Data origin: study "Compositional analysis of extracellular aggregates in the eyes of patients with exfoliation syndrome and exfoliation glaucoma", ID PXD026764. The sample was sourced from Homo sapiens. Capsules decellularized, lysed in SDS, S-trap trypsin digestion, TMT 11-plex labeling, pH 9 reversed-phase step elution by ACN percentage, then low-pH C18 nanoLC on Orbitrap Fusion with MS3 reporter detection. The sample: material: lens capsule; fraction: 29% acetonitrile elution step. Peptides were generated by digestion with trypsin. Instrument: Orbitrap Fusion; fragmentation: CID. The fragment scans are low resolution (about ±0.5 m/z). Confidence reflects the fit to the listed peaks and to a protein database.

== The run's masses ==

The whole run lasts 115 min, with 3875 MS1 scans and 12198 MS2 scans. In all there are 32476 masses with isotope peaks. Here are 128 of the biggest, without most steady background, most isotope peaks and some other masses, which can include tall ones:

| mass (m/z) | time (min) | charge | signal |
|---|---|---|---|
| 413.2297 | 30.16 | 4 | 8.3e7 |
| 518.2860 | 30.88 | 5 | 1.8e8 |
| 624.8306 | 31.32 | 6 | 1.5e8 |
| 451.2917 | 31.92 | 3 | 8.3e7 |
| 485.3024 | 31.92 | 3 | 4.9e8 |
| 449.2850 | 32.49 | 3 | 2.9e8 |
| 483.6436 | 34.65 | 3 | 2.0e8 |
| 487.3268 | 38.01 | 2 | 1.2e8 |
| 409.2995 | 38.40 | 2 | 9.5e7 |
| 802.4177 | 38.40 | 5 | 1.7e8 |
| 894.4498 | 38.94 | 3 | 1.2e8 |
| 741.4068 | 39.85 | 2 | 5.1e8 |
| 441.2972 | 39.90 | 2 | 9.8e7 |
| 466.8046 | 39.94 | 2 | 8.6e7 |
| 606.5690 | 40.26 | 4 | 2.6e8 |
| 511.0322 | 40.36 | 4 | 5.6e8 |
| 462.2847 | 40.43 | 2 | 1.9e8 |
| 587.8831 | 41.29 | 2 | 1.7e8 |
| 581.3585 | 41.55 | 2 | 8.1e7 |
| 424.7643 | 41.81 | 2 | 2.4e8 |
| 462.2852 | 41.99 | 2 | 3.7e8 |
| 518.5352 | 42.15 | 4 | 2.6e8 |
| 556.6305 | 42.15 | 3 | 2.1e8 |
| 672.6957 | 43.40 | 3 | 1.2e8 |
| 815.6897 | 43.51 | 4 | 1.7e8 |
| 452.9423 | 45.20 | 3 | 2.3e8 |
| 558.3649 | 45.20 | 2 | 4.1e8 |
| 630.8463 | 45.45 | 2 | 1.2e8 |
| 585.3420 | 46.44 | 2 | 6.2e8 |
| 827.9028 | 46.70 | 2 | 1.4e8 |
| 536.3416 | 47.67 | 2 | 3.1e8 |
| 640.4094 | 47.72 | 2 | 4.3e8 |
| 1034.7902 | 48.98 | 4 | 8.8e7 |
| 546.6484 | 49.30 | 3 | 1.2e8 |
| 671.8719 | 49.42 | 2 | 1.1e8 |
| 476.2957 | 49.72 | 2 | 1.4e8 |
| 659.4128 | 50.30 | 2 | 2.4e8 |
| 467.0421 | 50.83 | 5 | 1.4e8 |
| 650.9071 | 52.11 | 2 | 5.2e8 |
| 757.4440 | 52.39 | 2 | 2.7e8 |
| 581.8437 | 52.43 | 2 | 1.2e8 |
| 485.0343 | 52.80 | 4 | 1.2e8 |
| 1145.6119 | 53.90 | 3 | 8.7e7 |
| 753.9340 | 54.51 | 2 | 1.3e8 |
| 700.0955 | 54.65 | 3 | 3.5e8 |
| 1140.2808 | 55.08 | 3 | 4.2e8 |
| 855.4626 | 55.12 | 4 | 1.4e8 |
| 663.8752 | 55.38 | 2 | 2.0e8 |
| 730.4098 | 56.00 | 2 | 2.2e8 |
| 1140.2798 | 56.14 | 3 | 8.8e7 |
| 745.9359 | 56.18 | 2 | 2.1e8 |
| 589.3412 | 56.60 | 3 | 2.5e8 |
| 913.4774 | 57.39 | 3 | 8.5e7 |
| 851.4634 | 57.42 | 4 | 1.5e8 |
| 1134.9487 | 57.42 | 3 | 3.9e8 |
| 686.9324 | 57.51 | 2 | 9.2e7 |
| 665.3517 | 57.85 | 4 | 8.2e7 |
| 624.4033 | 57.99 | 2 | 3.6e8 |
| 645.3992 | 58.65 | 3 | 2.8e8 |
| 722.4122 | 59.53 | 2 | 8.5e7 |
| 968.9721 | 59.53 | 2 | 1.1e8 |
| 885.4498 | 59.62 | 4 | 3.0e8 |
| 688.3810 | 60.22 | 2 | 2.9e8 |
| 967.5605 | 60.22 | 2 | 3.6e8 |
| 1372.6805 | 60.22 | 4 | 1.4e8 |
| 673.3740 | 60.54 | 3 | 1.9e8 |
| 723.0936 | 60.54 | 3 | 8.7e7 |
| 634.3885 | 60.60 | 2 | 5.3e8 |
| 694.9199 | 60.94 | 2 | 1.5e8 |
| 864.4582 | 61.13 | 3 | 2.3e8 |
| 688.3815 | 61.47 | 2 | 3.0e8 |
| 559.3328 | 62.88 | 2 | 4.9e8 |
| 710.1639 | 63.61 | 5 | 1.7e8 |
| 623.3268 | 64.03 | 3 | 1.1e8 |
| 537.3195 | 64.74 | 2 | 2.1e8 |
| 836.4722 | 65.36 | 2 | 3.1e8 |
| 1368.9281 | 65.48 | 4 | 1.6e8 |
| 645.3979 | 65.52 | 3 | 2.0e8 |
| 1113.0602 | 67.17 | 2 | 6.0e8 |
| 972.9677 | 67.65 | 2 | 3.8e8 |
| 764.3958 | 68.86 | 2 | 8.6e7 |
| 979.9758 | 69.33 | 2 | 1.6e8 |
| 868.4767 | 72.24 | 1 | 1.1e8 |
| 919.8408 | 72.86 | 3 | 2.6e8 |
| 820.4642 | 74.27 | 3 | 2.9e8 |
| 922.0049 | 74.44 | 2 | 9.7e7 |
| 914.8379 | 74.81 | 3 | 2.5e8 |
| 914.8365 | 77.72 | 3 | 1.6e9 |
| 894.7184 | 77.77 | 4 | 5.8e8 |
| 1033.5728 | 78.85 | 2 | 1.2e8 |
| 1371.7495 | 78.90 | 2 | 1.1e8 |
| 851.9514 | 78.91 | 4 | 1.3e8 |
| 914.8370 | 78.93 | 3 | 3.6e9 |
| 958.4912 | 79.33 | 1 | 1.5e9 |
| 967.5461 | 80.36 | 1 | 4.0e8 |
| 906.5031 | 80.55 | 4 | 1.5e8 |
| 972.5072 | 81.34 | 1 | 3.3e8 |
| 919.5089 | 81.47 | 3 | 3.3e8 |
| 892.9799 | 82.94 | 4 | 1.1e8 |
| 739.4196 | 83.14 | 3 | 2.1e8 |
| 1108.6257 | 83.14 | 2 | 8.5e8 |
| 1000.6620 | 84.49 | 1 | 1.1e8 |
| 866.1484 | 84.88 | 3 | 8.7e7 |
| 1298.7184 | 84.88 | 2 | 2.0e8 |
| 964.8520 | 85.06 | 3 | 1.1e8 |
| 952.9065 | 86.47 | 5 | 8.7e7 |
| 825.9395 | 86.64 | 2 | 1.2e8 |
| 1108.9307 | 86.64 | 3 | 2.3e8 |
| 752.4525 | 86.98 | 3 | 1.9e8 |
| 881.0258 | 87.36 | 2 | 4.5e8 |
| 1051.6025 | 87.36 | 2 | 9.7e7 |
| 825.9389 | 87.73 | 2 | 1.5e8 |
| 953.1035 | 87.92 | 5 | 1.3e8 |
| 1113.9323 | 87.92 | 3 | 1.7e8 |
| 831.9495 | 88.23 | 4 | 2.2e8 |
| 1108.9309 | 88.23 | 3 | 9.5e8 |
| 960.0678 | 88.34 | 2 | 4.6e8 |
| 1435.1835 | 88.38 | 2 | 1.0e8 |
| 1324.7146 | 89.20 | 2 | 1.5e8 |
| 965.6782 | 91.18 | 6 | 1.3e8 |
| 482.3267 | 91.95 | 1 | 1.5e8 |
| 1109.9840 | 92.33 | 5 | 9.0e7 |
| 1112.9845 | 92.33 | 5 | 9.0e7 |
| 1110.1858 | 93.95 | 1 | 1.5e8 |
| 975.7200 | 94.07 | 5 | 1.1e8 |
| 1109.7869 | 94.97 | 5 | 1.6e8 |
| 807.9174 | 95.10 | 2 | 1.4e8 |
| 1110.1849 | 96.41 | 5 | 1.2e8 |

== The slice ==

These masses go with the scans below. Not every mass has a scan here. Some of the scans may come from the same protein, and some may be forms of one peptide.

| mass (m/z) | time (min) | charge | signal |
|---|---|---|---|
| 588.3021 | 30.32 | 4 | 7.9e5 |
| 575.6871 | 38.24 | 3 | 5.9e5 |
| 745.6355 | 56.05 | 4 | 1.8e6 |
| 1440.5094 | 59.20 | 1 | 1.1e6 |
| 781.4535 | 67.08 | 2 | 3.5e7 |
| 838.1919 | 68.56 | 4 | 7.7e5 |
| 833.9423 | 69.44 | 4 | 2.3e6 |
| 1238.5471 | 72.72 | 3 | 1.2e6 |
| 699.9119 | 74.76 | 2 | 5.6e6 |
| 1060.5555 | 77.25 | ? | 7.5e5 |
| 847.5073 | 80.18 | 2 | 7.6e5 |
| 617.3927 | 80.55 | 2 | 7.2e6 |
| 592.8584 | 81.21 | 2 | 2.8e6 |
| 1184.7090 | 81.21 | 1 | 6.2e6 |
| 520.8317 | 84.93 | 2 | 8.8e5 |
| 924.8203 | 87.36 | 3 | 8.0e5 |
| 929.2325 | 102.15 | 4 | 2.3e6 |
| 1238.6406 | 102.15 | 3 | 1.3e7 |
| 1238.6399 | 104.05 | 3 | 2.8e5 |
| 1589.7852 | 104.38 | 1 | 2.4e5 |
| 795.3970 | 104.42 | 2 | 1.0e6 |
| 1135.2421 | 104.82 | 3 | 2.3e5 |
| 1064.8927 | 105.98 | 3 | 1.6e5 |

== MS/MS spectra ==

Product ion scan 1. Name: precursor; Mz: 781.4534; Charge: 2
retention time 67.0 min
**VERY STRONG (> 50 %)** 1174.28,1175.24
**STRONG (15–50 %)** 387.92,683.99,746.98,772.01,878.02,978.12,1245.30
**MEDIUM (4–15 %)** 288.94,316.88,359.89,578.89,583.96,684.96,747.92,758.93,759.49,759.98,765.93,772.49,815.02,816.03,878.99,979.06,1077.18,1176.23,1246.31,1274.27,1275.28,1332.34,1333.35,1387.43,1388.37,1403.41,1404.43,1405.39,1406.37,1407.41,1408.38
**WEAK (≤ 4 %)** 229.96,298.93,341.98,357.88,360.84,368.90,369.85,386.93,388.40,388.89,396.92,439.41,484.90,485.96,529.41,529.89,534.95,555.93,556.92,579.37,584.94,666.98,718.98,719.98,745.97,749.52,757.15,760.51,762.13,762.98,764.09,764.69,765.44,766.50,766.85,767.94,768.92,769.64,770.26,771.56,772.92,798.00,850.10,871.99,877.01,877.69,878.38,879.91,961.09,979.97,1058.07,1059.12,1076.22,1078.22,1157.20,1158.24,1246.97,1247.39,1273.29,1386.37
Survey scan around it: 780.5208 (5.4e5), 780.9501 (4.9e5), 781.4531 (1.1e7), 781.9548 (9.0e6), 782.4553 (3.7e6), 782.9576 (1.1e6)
Peak identities: 386.93 = y3 +VLR; 683.99 = y6 +PTV; 815.02 = y7 +M; 978.12 = y8 +Y; 1077.18 = y9 +V; 1174.28 = y10 +P; 1245.30 = y11 +A; 316.88 = b1 +(+229.16)-S; 387.92 = b2 +A; 583.96 = b4 +PV; 746.98 = b5 +Y; 878.02 = b6 +M; 1076.22 = b8 +PT; 1274.27 = b10 +VV; 1387.43 = b11 +L; 666.98 = y6-NH3; 1058.07 = b8-H2O; 288.94 = a1; 359.89 = a2; 555.93 = a4; 718.98 = a5; 850.10 = a6; 772.01 = precursor-H2O(2+); 584.94 = b4+i; 684.96 = y6+i; 747.92 = b5+i; 816.03 = y7+i; 979.06 = y8+i; 1059.12 = b8-H2O+i; 1078.22 = y9+i; 1246.31 = y11+i; 1275.28 = b10+i; 1388.37 = b11+i
Sequences that fit:
* (+229.16)-SAPVYMPTVVLR (high)
Protein: Interleukin-17D (IL17D, Q8TAD2)

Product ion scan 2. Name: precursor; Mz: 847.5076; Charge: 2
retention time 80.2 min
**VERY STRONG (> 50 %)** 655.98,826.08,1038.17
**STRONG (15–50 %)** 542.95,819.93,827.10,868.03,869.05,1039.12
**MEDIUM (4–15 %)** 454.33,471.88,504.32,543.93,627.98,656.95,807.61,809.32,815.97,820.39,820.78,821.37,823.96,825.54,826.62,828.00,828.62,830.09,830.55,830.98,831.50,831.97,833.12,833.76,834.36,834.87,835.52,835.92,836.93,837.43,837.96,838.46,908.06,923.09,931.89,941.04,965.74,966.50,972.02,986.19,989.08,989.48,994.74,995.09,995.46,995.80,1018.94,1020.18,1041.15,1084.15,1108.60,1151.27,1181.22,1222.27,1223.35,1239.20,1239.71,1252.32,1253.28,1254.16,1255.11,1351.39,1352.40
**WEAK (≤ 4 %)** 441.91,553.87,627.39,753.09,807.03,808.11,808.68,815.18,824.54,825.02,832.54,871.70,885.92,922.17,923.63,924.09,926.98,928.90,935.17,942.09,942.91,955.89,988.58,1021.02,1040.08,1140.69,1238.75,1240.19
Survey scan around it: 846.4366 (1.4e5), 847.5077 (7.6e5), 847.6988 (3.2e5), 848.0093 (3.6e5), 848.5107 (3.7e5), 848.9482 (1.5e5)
Peak identities: 441.91 = y4; 826.08 = y8; 1038.17 = y10 +PN(+0.98); 1151.27 = y11 +L; 1222.27 = y12 +A; 1351.39 = y13 +E; 471.88 = b2 +(+229.16)-LE; 542.95 = b3 +A; 655.98 = b4 +L; 753.09 = b5 +P; 868.03 = b6 +N(+0.98); 1181.22 = b9 +SLL; 1252.32 = b10 +A; 1020.18 = y10-H2O; 627.98 = a4; 543.93 = b3+i; 656.95 = b4+i; 869.05 = b6+i; 1021.02 = y10-H2O+i; 1039.12 = y10+i; 1223.35 = y12+i; 1253.28 = b10+i; 1352.40 = y13+i
Sequences that fit:
* (+229.16)-LEALPN(+0.98)SLLAPLGR (fairly high)
Protein: Insulin-like growth factor-binding protein complex acid labile subunit (IGFALS, P35858)

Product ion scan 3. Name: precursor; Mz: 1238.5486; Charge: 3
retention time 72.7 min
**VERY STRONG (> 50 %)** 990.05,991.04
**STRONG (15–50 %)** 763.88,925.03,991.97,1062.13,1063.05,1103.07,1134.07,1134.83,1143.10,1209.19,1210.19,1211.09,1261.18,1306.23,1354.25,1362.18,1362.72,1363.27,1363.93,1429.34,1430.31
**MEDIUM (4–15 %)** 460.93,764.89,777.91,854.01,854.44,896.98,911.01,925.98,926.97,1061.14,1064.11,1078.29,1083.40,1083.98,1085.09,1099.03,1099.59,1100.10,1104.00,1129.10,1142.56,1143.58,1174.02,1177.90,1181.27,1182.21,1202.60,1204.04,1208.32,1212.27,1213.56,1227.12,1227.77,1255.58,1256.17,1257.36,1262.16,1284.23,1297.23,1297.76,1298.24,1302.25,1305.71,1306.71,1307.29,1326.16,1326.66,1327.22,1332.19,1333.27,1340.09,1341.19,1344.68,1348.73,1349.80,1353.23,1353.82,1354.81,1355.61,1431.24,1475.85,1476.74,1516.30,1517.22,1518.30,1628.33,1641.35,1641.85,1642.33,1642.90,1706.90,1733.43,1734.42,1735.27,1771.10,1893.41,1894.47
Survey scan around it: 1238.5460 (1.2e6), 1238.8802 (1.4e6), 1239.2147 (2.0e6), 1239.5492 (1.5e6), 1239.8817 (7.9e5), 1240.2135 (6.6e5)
Peak identities: 763.88 = y7; 990.05 = y9 +PE; 1103.07 = y10 +L; 1261.18 = y12 +GT; 1332.19 = y13 +A; 1429.34 = y14 +P; 1516.30 = y15 +S; 1733.43 = y17 +GC(+57.02); 1893.41 = y18 +C(+57.02); 1326.16 = y24(2+); 460.93 = b2 +(+229.16)-C(+57.02)A; 777.91 = b5 +PGY; 925.03 = b6 +F; 1062.13 = b7 +H; 1209.19 = b8 +F; 854.01 = b12(2+); 1099.59 = b16(2+); 1143.10 = b17(2+) +S; 1227.12 = b19(2+) +PA; 1305.71 = b21(2+) +GT; 1362.72 = b22(2+) +L; 1475.85 = b24(2+) +PE; 1641.85 = b27(2+) +GC(+57.02)D; 1353.23 = b22-H2O(2+); 1181.27 = a8; 1297.23 = b21-NH3(2+) or b21-H2O(2+); 764.89 = y7+i; 925.98 = b6+i; 991.04 = y9+i; 1063.05 = b7+i; 1104.00 = y10+i; 1210.19 = b8+i; 1262.16 = y12+i; 1333.27 = y13+i; 1430.31 = y14+i; 1517.22 = y15+i; 1734.42 = y17+i; 1894.47 = y18+i
Sequences that fit:
* (+229.16)-C(+57.02)APGYFHFPLC(+57.02)QLC(+57.02)GC(+57.02)SPAGTLPEGC(+57.02)DEAGR (high)
Protein: Laminin subunit alpha-5 (LAMA5, O15230)

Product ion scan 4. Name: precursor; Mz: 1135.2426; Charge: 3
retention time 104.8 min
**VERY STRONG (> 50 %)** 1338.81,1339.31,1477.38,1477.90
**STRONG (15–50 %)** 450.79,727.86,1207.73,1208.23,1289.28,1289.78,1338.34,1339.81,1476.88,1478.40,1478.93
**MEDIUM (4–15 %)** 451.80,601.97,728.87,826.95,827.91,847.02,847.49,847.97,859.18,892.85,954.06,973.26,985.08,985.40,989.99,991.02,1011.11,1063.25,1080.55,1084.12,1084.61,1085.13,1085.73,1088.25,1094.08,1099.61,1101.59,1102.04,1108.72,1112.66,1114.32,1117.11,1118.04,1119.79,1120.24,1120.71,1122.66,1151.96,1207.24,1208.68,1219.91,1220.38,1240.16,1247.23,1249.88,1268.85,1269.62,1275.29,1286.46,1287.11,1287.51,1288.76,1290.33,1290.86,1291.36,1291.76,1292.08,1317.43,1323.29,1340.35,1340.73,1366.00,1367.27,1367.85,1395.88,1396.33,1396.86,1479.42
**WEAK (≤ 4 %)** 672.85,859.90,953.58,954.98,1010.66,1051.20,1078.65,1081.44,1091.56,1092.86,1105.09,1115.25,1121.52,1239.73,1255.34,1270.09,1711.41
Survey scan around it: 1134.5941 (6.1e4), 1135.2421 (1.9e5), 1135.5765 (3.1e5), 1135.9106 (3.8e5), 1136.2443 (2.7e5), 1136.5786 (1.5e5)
Peak identities: 450.79 = y4; 727.86 = y7 +GGY; 989.99 = y9 +YV; 1317.43 = y24(2+); 1366.00 = y25(2+) +P; 601.97 = b4; 1084.12 = b10; 847.49 = b15(2+); 1010.66 = b18(2+) +PDD; 1207.73 = b21(2+) +FVF; 1338.81 = b23(2+) +YV; 1477.38 = b26(2+) +GGY; 1396.33 = a13; 826.95 = y8 or b7; 1288.76 = y23(2+) or b22(2+); 728.87 = y7+i
Sequences that fit:
* (+229.16)-GDTVAPGAEGLLNLRPDDFVFYVGGYPSTF (fairly high)
Protein: Laminin subunit alpha-5 (LAMA5, O15230)

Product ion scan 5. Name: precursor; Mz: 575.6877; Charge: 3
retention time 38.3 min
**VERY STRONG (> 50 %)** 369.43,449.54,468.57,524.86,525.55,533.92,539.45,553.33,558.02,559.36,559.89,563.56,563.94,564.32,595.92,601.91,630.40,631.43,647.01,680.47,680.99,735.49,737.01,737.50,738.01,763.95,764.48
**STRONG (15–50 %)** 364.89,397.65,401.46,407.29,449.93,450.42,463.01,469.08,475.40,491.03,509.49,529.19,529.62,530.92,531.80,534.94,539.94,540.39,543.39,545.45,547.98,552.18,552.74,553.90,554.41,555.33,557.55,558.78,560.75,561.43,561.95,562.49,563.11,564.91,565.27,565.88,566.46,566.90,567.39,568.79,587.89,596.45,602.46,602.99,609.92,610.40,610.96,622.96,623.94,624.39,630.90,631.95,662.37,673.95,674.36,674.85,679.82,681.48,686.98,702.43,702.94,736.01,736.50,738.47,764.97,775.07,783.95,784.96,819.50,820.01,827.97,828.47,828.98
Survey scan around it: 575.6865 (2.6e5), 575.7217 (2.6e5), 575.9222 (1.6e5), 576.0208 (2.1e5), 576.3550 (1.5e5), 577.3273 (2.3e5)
Peak identities: none made
Sequences that fit: none found

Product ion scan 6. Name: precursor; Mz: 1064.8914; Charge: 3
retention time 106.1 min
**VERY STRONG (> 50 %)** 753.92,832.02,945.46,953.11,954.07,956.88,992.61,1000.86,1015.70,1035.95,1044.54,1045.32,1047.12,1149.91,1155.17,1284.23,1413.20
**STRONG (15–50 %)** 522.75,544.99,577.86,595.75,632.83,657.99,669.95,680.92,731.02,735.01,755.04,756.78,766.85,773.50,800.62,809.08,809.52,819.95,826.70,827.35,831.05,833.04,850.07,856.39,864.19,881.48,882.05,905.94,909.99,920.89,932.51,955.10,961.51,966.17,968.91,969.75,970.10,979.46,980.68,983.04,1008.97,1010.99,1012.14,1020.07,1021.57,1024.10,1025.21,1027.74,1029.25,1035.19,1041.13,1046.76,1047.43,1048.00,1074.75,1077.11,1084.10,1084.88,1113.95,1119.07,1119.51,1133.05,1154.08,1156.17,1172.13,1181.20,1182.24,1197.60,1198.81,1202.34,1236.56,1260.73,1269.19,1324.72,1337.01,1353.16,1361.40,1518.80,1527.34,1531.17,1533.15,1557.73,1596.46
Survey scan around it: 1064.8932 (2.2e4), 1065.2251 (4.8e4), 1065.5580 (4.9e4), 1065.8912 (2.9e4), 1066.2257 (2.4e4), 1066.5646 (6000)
Peak identities: none made
Sequences that fit: not identified

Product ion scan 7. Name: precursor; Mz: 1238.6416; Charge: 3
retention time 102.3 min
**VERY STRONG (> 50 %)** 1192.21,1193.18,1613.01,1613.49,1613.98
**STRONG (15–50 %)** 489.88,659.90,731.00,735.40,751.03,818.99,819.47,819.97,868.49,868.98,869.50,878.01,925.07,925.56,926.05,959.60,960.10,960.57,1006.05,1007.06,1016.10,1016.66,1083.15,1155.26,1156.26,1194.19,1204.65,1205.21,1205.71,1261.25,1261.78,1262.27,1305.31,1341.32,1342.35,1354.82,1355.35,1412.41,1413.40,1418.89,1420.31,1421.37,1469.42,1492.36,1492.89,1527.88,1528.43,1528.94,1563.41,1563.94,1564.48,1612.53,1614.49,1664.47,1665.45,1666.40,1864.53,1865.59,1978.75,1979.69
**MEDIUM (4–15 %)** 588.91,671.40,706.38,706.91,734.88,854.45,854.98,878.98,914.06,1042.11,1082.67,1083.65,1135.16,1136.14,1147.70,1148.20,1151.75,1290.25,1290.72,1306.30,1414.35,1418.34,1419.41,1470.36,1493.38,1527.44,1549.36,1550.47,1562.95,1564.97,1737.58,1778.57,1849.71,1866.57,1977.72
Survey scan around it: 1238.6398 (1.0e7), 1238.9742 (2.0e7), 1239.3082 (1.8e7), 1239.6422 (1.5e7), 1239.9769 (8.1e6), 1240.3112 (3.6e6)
Peak identities: 489.88 = y4; 588.91 = y5 +V; 659.90 = y6 +A; 731.00 = y7 +A; 878.01 = y8 +F; 1006.05 = y9 +Q; 1135.16 = y10 +E; 1192.21 = y11 +G; 1305.31 = y12 +I; 1420.31 = y13 +D; 1549.36 = y14 +E; 1664.47 = y15 +D; 1864.53 = y17 +SI; 1977.72 = y18 +L; 1151.75 = y22(2+); 751.03 = b4; 914.06 = b5 +Y; 1042.11 = b6 +Q; 1155.26 = b7 +L; 1341.32 = b9 +GE; 1412.41 = b10 +A; 1469.42 = b11 +G; 868.98 = b14(2+) +PAV; 1849.71 = b15 +L; 1083.15 = b18(2+) +SID; 1205.21 = b20(2+) +ED; 1261.25 = b21(2+) +I; 1418.89 = b24(2+) +GEQ; 1527.44 = b26(2+) +FA; 1562.95 = b27(2+) +A; 1613.01 = b28(2+) +V; 878.98 = y8+i; 1007.06 = y9+i; 1136.14 = y10+i; 1156.26 = b7+i; 1193.18 = y11+i; 1306.30 = y12+i; 1342.35 = b9+i; 1413.40 = b10+i; 1421.37 = y13+i; 1470.36 = b11+i; 1550.47 = y14+i; 1665.45 = y15+i
Sequences that fit:
* (+229.16)-VHWVYQLGEAGPAVLSIDEDIGEQFAAVSLDR (high)
Protein: Laminin subunit alpha-5 (LAMA5, O15230)

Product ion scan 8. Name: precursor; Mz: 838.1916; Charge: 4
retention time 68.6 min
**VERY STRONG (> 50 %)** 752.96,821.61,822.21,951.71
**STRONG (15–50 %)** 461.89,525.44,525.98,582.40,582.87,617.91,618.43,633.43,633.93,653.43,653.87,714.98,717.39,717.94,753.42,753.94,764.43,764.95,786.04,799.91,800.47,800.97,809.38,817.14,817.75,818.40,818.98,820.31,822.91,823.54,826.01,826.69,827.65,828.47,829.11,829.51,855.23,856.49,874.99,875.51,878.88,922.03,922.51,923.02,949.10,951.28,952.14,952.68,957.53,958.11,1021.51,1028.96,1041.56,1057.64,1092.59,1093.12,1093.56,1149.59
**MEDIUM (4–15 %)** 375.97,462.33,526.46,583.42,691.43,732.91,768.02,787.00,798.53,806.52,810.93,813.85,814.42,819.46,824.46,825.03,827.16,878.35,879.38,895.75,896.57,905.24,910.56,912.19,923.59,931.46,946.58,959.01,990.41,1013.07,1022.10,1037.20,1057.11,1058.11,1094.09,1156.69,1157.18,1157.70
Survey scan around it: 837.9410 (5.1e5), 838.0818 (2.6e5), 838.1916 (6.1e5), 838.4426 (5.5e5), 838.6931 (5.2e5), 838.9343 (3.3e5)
Peak identities: 375.97 = y1 +K(+229.16); 820.31 = y3 +SK(+229.16); 525.44 = y5(2+) +ET; 922.03 = y12(2+); 714.98 = b4; 786.04 = b5 +A; 461.89 = b6(2+) +H; 752.96 = b12(2+); 787.00 = b5+i
Sequences that fit:
* (+229.16)-DQLEAHIQAAQAMLAM(+15.99)DTDETSK(+229.16)K(+229.16) picked at isotope +1 (high)
Protein: Laminin subunit alpha-5 (LAMA5, O15230)

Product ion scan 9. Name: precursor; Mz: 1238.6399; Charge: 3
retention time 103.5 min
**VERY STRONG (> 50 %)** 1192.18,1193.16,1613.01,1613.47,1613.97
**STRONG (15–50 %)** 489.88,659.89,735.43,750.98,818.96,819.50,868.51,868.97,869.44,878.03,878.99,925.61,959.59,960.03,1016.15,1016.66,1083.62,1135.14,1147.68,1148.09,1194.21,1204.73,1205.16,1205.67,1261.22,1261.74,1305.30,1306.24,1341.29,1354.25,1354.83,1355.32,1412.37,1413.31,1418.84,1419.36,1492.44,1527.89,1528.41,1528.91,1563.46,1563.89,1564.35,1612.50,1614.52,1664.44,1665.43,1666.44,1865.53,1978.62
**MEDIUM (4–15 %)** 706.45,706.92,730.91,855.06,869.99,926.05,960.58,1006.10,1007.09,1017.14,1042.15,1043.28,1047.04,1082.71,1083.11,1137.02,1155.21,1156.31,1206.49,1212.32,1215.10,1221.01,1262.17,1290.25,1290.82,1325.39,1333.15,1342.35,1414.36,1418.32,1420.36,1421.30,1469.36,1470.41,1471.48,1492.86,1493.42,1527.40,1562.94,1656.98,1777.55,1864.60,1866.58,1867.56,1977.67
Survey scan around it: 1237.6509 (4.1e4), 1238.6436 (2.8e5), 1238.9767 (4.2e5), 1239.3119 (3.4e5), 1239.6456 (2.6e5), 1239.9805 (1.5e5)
Same precursor as scan 7. Shared peaks include that scan's y8, y9, y10, y11, y12, y15, y17 and y18.
Peak identities: 489.88 = y4; 659.89 = y6 +AV; 730.91 = y7 +A; 878.03 = y8 +F; 1006.10 = y9 +Q; 1135.14 = y10 +E; 1192.18 = y11 +G; 1305.30 = y12 +I; 1664.44 = y15 +DED; 1777.55 = y16 +I; 1864.60 = y17 +S; 1977.67 = y18 +L; 750.98 = b4; 1042.15 = b6 +YQ; 1155.21 = b7 +L; 1212.32 = b8 +G; 1341.29 = b9 +E; 1412.37 = b10 +A; 1469.36 = b11 +G; 819.50 = b13(2+) +PA; 868.51 = b14(2+) +V; 1083.11 = b18(2+); 1147.68 = b19(2+) +E; 1205.16 = b20(2+) +D; 1261.74 = b21(2+) +I; 1354.83 = b23(2+) +GE; 1418.32 = b24(2+) +Q; 1527.89 = b26(2+) +FA; 1563.46 = b27(2+) +A; 1613.01 = b28(2+) +V; 878.99 = y8+i; 1156.31 = b7+i; 1193.16 = y11+i; 1342.35 = b9+i; 1413.31 = b10+i; 1470.41 = b11+i; 1665.43 = y15+i
Sequences that fit:
* (+229.16)-VHWVYQLGEAGPAVLSIDEDIGEQFAAVSLDR (high)
Protein: Laminin subunit alpha-5 (LAMA5, O15230)

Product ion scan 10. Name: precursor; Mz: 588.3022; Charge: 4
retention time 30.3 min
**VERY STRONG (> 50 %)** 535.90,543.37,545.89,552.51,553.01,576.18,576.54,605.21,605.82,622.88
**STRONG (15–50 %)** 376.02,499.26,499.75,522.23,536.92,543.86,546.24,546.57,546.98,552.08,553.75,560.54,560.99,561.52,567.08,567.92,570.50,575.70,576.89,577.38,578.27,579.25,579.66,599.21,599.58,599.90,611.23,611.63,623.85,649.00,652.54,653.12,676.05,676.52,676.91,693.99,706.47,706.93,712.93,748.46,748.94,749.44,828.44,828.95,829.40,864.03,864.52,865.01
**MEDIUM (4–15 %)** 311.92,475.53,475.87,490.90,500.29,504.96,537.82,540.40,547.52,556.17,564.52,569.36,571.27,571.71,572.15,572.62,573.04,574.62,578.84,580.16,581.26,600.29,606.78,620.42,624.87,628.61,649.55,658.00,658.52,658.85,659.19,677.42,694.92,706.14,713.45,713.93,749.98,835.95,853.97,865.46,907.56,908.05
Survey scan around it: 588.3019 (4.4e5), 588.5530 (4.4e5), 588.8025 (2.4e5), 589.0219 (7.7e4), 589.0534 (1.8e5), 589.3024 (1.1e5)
Peak identities: 376.02 = y1 +K(+229.16); 535.90 = y2 +C(+57.02); 622.88 = y3 +S; 693.99 = y4 +A; 853.97 = y5 +C(+57.02); 649.00 = b7(2+); 748.46 = b9(2+) +QA; 864.03 = b11(2+) +C(+57.02)A; 576.54 = b11(3+); 536.92 = y2+i; 623.85 = y3+i; 694.92 = y4+i
Sequences that fit:
* (+229.16)-C(+57.02)K(+229.16)PHVC(+57.02)GQAC(+57.02)ASC(+57.02)K(+229.16) (high)
Protein: Laminin subunit alpha-5 (LAMA5, O15230)

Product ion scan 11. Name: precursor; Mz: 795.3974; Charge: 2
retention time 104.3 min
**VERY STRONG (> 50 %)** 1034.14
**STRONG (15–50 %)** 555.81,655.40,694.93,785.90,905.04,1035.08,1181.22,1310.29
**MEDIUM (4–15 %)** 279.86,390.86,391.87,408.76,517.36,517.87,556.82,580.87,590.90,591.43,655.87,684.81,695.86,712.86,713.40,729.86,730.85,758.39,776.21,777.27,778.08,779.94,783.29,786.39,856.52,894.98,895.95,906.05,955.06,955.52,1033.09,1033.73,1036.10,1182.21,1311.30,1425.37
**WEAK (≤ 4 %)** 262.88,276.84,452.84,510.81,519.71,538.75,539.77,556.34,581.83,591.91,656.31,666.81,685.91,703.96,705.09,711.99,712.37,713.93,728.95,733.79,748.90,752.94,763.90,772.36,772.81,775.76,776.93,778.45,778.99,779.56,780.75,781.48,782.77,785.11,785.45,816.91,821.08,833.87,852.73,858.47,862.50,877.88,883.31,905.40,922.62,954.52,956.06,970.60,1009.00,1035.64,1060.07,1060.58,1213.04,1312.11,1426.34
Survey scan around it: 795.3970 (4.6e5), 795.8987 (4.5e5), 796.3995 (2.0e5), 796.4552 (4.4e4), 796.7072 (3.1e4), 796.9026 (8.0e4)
Peak identities: 279.86 = y2 +NF; 408.76 = y3 +E; 555.81 = y4 +F; 684.81 = y5 +E; 894.98 = y7 +PL; 1009.00 = y8 +N; 580.87 = b3 +(+229.16)-FGF; 694.93 = b4 +N; 905.04 = b6 +PL; 1034.14 = b7 +E; 1181.22 = b8 +F; 1310.29 = b9 +E; 390.86 = y3-H2O; 538.75 = y4-NH3; 779.94 = y6-H2O; 785.90 = precursor-H2O(2+); 581.83 = b3+i; 685.91 = y5+i; 695.86 = b4+i; 780.75 = y6-H2O+i; 895.95 = y7+i; 1035.08 = b7+i; 1182.21 = b8+i; 1311.30 = b9+i
Sequences that fit:
* (+229.16)-FGFNPLEFENF (high)
Protein: Laminin subunit alpha-5 (LAMA5, O15230)

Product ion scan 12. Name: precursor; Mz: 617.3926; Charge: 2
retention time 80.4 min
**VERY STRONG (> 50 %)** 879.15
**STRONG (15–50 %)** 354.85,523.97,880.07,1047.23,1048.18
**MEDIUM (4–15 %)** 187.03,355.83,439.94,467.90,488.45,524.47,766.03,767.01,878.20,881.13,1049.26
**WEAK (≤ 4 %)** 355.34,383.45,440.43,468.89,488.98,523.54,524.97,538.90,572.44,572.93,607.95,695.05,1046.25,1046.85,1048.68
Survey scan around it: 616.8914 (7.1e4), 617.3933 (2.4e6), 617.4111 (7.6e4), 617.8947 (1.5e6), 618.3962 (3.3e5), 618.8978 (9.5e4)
Peak identities: 187.03 = y2 +PA; 354.85 = y4 +PA; 467.90 = y5 +L; 695.05 = b5; 766.03 = b6 +A; 879.15 = b7 +L; 1047.23 = b9 +PA; 468.89 = y5+i; 767.01 = b6+i; 880.07 = b7+i; 1048.18 = b9+i
Sequences that fit:
* (+229.16)-LAPALALPAPA (medium)
Protein: Serine protease 56 (PRSS56, P0CW18), if the peptide is right

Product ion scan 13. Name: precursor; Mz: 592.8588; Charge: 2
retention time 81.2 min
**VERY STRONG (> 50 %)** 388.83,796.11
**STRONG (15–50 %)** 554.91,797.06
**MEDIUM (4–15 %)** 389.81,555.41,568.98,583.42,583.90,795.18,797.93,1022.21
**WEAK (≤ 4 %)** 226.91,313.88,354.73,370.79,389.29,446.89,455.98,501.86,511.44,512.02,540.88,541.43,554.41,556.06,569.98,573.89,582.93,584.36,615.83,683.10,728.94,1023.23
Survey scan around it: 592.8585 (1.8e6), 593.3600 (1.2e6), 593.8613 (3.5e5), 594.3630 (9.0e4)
Peak identities: 388.83 = y4; 615.83 = y7 +GGL; 728.94 = y8 +L; 455.98 = b2 +(+229.16)-LL; 568.98 = b3 +L; 683.10 = b5 +GG; 796.11 = b6 +L; 1022.21 = b8 +PE; 370.79 = y4-H2O; 540.88 = y6-H2O; 583.42 = precursor-H2O(2+); 569.98 = b3+i; 797.06 = b6+i; 1023.23 = b8+i
Sequences that fit:
* (+229.16)-LLLGGLPESG (high)
Protein: Laminin subunit alpha-5 (LAMA5, O15230)

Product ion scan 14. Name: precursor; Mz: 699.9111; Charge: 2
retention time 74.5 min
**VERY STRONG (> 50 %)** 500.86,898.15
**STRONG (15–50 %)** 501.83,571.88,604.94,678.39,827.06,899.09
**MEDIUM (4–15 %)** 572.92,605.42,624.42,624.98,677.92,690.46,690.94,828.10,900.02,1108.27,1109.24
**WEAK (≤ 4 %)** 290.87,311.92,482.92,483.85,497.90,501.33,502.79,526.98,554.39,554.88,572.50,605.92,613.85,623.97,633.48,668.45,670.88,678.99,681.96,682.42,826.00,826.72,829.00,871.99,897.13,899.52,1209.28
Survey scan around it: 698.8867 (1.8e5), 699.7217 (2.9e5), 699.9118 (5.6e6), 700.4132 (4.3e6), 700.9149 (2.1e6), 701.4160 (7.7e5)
Peak identities: 290.87 = y3 +TGN; 500.86 = y5 +PL; 571.88 = y6 +A; 526.98 = b3 +(+229.16)-LAL; 827.06 = b6 +SNV; 898.15 = b7 +A; 1108.27 = b9 +PL; 482.92 = y5-H2O; 483.85 = y5-NH3; 690.46 = precursor-H2O(2+); 828.10 = b6+i; 899.09 = b7+i; 1109.24 = b9+i
Sequences that fit:
* (+229.16)-LALSNVAPLTGN (high)
Protein: Laminin subunit alpha-5 (LAMA5, O15230)

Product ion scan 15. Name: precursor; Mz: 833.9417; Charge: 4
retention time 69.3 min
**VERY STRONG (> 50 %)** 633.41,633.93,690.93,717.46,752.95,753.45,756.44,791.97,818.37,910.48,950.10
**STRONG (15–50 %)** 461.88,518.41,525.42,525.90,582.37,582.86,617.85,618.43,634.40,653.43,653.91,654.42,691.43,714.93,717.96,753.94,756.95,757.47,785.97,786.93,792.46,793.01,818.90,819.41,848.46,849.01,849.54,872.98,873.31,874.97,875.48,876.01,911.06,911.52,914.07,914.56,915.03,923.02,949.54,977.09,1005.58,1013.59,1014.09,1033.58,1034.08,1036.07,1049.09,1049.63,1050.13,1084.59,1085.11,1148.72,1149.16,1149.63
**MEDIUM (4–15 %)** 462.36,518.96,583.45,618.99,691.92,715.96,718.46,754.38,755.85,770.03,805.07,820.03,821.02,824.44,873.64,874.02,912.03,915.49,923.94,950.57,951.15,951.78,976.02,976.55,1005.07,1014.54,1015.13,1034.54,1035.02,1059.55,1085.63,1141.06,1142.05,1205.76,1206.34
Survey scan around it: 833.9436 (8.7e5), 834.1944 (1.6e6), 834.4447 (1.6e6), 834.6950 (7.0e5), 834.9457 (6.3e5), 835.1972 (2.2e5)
Peak identities: 914.56 = y12(2+); 950.10 = y13(2+) +A; 1014.09 = y14(2+) +Q; 1049.63 = y15(2+) +A; 1149.16 = y17(2+) +QA; 1205.76 = y18(2+) +I; 462.36 = b6(2+); 518.96 = b7(2+) +I; 618.43 = b9(2+) +QA; 653.91 = b10(2+) +A; 753.45 = b12(2+) +QA; 818.90 = b13(2+) +M; 875.48 = b14(2+) +L; 911.06 = b15(2+) +A; 976.55 = b16(2+) +M; 1034.08 = b17(2+) +D; 1084.59 = b18(2+) +T; 1142.05 = b19(2+) +D; 633.93 = y13(3+) or y7(2+)
Sequences that fit:
* (+229.16)-DQLEAHIQAAQAMLAMDTDETSK(+229.16)K(+229.16) (high)
Protein: Laminin subunit alpha-5 (LAMA5, O15230)

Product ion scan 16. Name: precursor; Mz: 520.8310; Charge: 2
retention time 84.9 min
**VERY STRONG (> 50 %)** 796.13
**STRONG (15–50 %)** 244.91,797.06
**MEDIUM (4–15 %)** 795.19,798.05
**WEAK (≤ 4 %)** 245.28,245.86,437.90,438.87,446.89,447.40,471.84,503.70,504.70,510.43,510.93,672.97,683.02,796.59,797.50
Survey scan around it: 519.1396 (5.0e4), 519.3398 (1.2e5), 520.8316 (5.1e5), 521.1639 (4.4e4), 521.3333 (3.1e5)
Peak identities: none made
Sequences that fit: none found

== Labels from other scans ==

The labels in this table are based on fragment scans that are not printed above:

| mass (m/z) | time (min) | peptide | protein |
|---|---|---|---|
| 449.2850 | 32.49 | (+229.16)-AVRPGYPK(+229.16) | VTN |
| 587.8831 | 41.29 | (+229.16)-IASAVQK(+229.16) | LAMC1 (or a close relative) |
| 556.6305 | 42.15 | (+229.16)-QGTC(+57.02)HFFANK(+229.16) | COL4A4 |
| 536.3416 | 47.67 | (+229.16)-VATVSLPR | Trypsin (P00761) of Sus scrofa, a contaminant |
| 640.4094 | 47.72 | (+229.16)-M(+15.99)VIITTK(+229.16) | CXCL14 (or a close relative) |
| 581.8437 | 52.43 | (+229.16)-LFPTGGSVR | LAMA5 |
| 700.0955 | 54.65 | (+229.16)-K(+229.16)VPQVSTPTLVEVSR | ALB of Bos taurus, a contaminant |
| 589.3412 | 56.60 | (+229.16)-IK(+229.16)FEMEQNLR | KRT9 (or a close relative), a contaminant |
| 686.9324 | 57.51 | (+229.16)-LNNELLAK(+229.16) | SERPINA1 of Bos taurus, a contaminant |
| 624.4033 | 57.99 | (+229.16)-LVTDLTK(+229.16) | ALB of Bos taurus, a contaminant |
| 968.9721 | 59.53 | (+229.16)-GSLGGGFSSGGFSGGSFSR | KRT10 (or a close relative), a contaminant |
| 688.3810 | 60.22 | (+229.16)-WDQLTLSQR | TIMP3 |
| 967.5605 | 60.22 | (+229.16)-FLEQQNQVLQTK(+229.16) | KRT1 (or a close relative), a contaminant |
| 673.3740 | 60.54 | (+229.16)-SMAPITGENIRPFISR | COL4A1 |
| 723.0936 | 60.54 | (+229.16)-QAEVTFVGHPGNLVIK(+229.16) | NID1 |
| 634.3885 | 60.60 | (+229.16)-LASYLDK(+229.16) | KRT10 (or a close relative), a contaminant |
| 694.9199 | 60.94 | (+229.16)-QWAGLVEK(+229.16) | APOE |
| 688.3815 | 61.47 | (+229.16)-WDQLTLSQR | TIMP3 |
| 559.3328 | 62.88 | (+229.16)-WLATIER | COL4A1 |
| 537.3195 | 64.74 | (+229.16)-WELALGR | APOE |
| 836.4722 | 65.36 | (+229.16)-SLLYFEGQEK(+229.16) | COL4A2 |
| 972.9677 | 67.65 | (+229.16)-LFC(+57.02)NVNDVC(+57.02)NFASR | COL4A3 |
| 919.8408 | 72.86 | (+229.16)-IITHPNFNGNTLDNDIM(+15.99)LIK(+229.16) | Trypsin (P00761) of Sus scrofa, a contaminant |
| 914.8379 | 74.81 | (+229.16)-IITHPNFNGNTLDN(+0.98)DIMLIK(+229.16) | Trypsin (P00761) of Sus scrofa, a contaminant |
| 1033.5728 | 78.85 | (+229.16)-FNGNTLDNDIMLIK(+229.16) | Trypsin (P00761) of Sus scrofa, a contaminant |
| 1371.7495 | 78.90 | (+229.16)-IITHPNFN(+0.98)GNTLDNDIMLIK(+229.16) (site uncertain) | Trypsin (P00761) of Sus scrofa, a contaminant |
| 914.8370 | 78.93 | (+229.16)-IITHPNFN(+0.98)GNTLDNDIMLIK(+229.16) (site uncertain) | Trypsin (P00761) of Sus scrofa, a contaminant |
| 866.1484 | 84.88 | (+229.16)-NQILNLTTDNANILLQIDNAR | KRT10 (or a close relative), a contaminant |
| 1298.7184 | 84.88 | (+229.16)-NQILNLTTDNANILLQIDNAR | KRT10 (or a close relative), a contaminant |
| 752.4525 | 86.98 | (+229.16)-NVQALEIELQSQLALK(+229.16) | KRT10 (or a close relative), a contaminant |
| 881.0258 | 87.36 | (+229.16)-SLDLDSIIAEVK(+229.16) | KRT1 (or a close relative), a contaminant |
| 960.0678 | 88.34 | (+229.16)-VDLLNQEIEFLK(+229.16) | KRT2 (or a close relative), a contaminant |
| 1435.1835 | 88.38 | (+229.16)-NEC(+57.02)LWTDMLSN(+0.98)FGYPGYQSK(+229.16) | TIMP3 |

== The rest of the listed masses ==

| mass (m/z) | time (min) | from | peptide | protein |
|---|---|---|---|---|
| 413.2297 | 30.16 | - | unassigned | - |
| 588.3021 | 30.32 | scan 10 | (+229.16)-C(+57.02)K(+229.16)PHVC(+57.02)GQAC(+57.02)ASC(+57.02)K(+229.16) | LAMA5 |
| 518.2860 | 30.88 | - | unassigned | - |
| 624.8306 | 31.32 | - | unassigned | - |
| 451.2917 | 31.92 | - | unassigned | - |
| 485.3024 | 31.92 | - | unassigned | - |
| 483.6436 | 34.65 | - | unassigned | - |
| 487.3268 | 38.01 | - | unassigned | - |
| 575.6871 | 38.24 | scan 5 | unassigned | - |
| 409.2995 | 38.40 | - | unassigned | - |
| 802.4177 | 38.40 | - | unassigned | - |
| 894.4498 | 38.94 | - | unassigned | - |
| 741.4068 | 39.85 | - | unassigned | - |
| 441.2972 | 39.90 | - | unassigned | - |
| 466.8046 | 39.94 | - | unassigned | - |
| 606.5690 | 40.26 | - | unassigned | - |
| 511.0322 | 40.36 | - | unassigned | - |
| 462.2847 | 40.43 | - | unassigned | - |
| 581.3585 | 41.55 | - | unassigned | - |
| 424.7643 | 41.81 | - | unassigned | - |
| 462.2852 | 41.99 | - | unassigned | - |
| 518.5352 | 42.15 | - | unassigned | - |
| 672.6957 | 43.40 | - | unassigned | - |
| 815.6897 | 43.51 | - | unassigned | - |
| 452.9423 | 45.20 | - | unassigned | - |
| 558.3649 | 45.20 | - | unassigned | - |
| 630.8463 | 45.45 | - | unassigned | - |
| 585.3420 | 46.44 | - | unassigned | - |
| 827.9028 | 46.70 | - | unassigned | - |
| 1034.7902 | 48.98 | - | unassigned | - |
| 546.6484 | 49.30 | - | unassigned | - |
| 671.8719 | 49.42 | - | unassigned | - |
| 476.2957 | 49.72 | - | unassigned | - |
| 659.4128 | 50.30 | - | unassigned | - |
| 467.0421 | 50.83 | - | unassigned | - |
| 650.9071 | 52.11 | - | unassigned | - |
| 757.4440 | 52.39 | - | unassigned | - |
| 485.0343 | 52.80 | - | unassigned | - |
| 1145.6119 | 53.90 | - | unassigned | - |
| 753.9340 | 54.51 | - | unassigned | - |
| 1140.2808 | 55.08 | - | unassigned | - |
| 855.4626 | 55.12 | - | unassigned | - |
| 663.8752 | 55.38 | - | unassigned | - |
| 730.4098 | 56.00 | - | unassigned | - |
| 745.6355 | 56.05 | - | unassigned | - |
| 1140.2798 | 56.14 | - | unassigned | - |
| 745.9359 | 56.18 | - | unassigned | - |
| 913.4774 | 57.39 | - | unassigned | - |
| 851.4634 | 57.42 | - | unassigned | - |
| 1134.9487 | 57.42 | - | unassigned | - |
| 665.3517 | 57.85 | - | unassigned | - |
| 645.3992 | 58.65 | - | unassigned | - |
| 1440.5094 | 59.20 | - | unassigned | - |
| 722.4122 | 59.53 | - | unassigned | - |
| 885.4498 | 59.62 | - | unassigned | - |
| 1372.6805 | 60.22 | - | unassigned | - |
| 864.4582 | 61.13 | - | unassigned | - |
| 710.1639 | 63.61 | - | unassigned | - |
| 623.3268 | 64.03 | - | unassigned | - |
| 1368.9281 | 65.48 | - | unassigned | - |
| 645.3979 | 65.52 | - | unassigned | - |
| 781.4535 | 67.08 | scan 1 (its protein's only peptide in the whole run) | (+229.16)-SAPVYMPTVVLR | IL17D (rests on one peptide) |
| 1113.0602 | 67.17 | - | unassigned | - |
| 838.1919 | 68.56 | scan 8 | (+229.16)-DQLEAHIQAAQAMLAM(+15.99)DTDETSK(+229.16)K(+229.16) picked at isotope +1 | LAMA5 |
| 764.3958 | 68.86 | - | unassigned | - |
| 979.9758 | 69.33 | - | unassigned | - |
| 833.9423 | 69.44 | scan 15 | (+229.16)-DQLEAHIQAAQAMLAMDTDETSK(+229.16)K(+229.16) | LAMA5 |
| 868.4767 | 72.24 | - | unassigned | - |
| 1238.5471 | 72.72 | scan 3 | (+229.16)-C(+57.02)APGYFHFPLC(+57.02)QLC(+57.02)GC(+57.02)SPAGTLPEGC(+57.02)DEAGR | LAMA5 |
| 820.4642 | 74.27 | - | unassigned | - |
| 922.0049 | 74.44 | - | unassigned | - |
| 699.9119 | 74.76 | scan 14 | (+229.16)-LALSNVAPLTGN | LAMA5 |
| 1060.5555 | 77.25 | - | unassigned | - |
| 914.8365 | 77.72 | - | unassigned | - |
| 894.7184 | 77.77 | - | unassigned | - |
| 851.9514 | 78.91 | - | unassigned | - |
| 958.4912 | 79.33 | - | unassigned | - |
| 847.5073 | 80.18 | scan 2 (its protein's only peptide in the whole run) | (+229.16)-LEALPN(+0.98)SLLAPLGR | IGFALS (rests on one peptide) |
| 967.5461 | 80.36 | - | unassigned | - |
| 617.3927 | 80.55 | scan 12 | (+229.16)-LAPALALPAPA (uncertain) | PRSS56, if the peptide is right |
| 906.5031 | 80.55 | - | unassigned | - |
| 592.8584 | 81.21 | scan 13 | (+229.16)-LLLGGLPESG | LAMA5 |
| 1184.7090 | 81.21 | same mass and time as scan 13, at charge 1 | (+229.16)-LLLGGLPESG | LAMA5 |
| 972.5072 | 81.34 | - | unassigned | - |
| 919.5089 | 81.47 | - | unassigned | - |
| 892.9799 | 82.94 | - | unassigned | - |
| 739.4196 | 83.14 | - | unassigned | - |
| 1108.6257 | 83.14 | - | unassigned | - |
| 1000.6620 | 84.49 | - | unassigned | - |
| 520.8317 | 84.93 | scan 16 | unassigned | - |
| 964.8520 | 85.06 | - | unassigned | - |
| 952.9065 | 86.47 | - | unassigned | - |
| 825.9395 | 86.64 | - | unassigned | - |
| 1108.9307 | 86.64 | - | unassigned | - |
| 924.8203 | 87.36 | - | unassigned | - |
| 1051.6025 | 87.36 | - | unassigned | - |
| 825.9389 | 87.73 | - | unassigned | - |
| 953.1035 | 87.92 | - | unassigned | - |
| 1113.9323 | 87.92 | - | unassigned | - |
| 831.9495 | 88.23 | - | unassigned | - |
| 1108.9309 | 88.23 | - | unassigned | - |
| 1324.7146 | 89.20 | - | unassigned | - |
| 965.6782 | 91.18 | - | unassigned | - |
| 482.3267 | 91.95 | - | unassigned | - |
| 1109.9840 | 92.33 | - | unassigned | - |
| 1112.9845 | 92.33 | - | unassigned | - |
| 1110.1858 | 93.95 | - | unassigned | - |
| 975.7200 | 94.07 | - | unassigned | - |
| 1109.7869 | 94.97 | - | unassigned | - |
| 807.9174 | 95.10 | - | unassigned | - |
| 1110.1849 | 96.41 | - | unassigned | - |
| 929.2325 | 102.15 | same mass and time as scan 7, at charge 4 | (+229.16)-VHWVYQLGEAGPAVLSIDEDIGEQFAAVSLDR | LAMA5 |
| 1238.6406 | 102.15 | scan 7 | (+229.16)-VHWVYQLGEAGPAVLSIDEDIGEQFAAVSLDR | LAMA5 |
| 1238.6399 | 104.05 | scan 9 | (+229.16)-VHWVYQLGEAGPAVLSIDEDIGEQFAAVSLDR | LAMA5 |
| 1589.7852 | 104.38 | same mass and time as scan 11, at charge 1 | (+229.16)-FGFNPLEFENF | LAMA5 |
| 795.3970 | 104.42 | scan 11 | (+229.16)-FGFNPLEFENF | LAMA5 |
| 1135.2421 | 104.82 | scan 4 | (+229.16)-GDTVAPGAEGLLNLRPDDFVFYVGGYPSTF | LAMA5 |
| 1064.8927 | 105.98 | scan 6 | unassigned | - |

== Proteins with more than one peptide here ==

- Scans 3, 4, 7, 8, 9, 10, 11, 13, 14 and 15: 8 peptides of Laminin subunit alpha-5 (LAMA5, O15230). These scans cover residues 574-604, 799-812, 891-901, 2605-2628, 2804-2835, 2856-2885, 3135-3146 and 3244-3253 of its 3695 residues.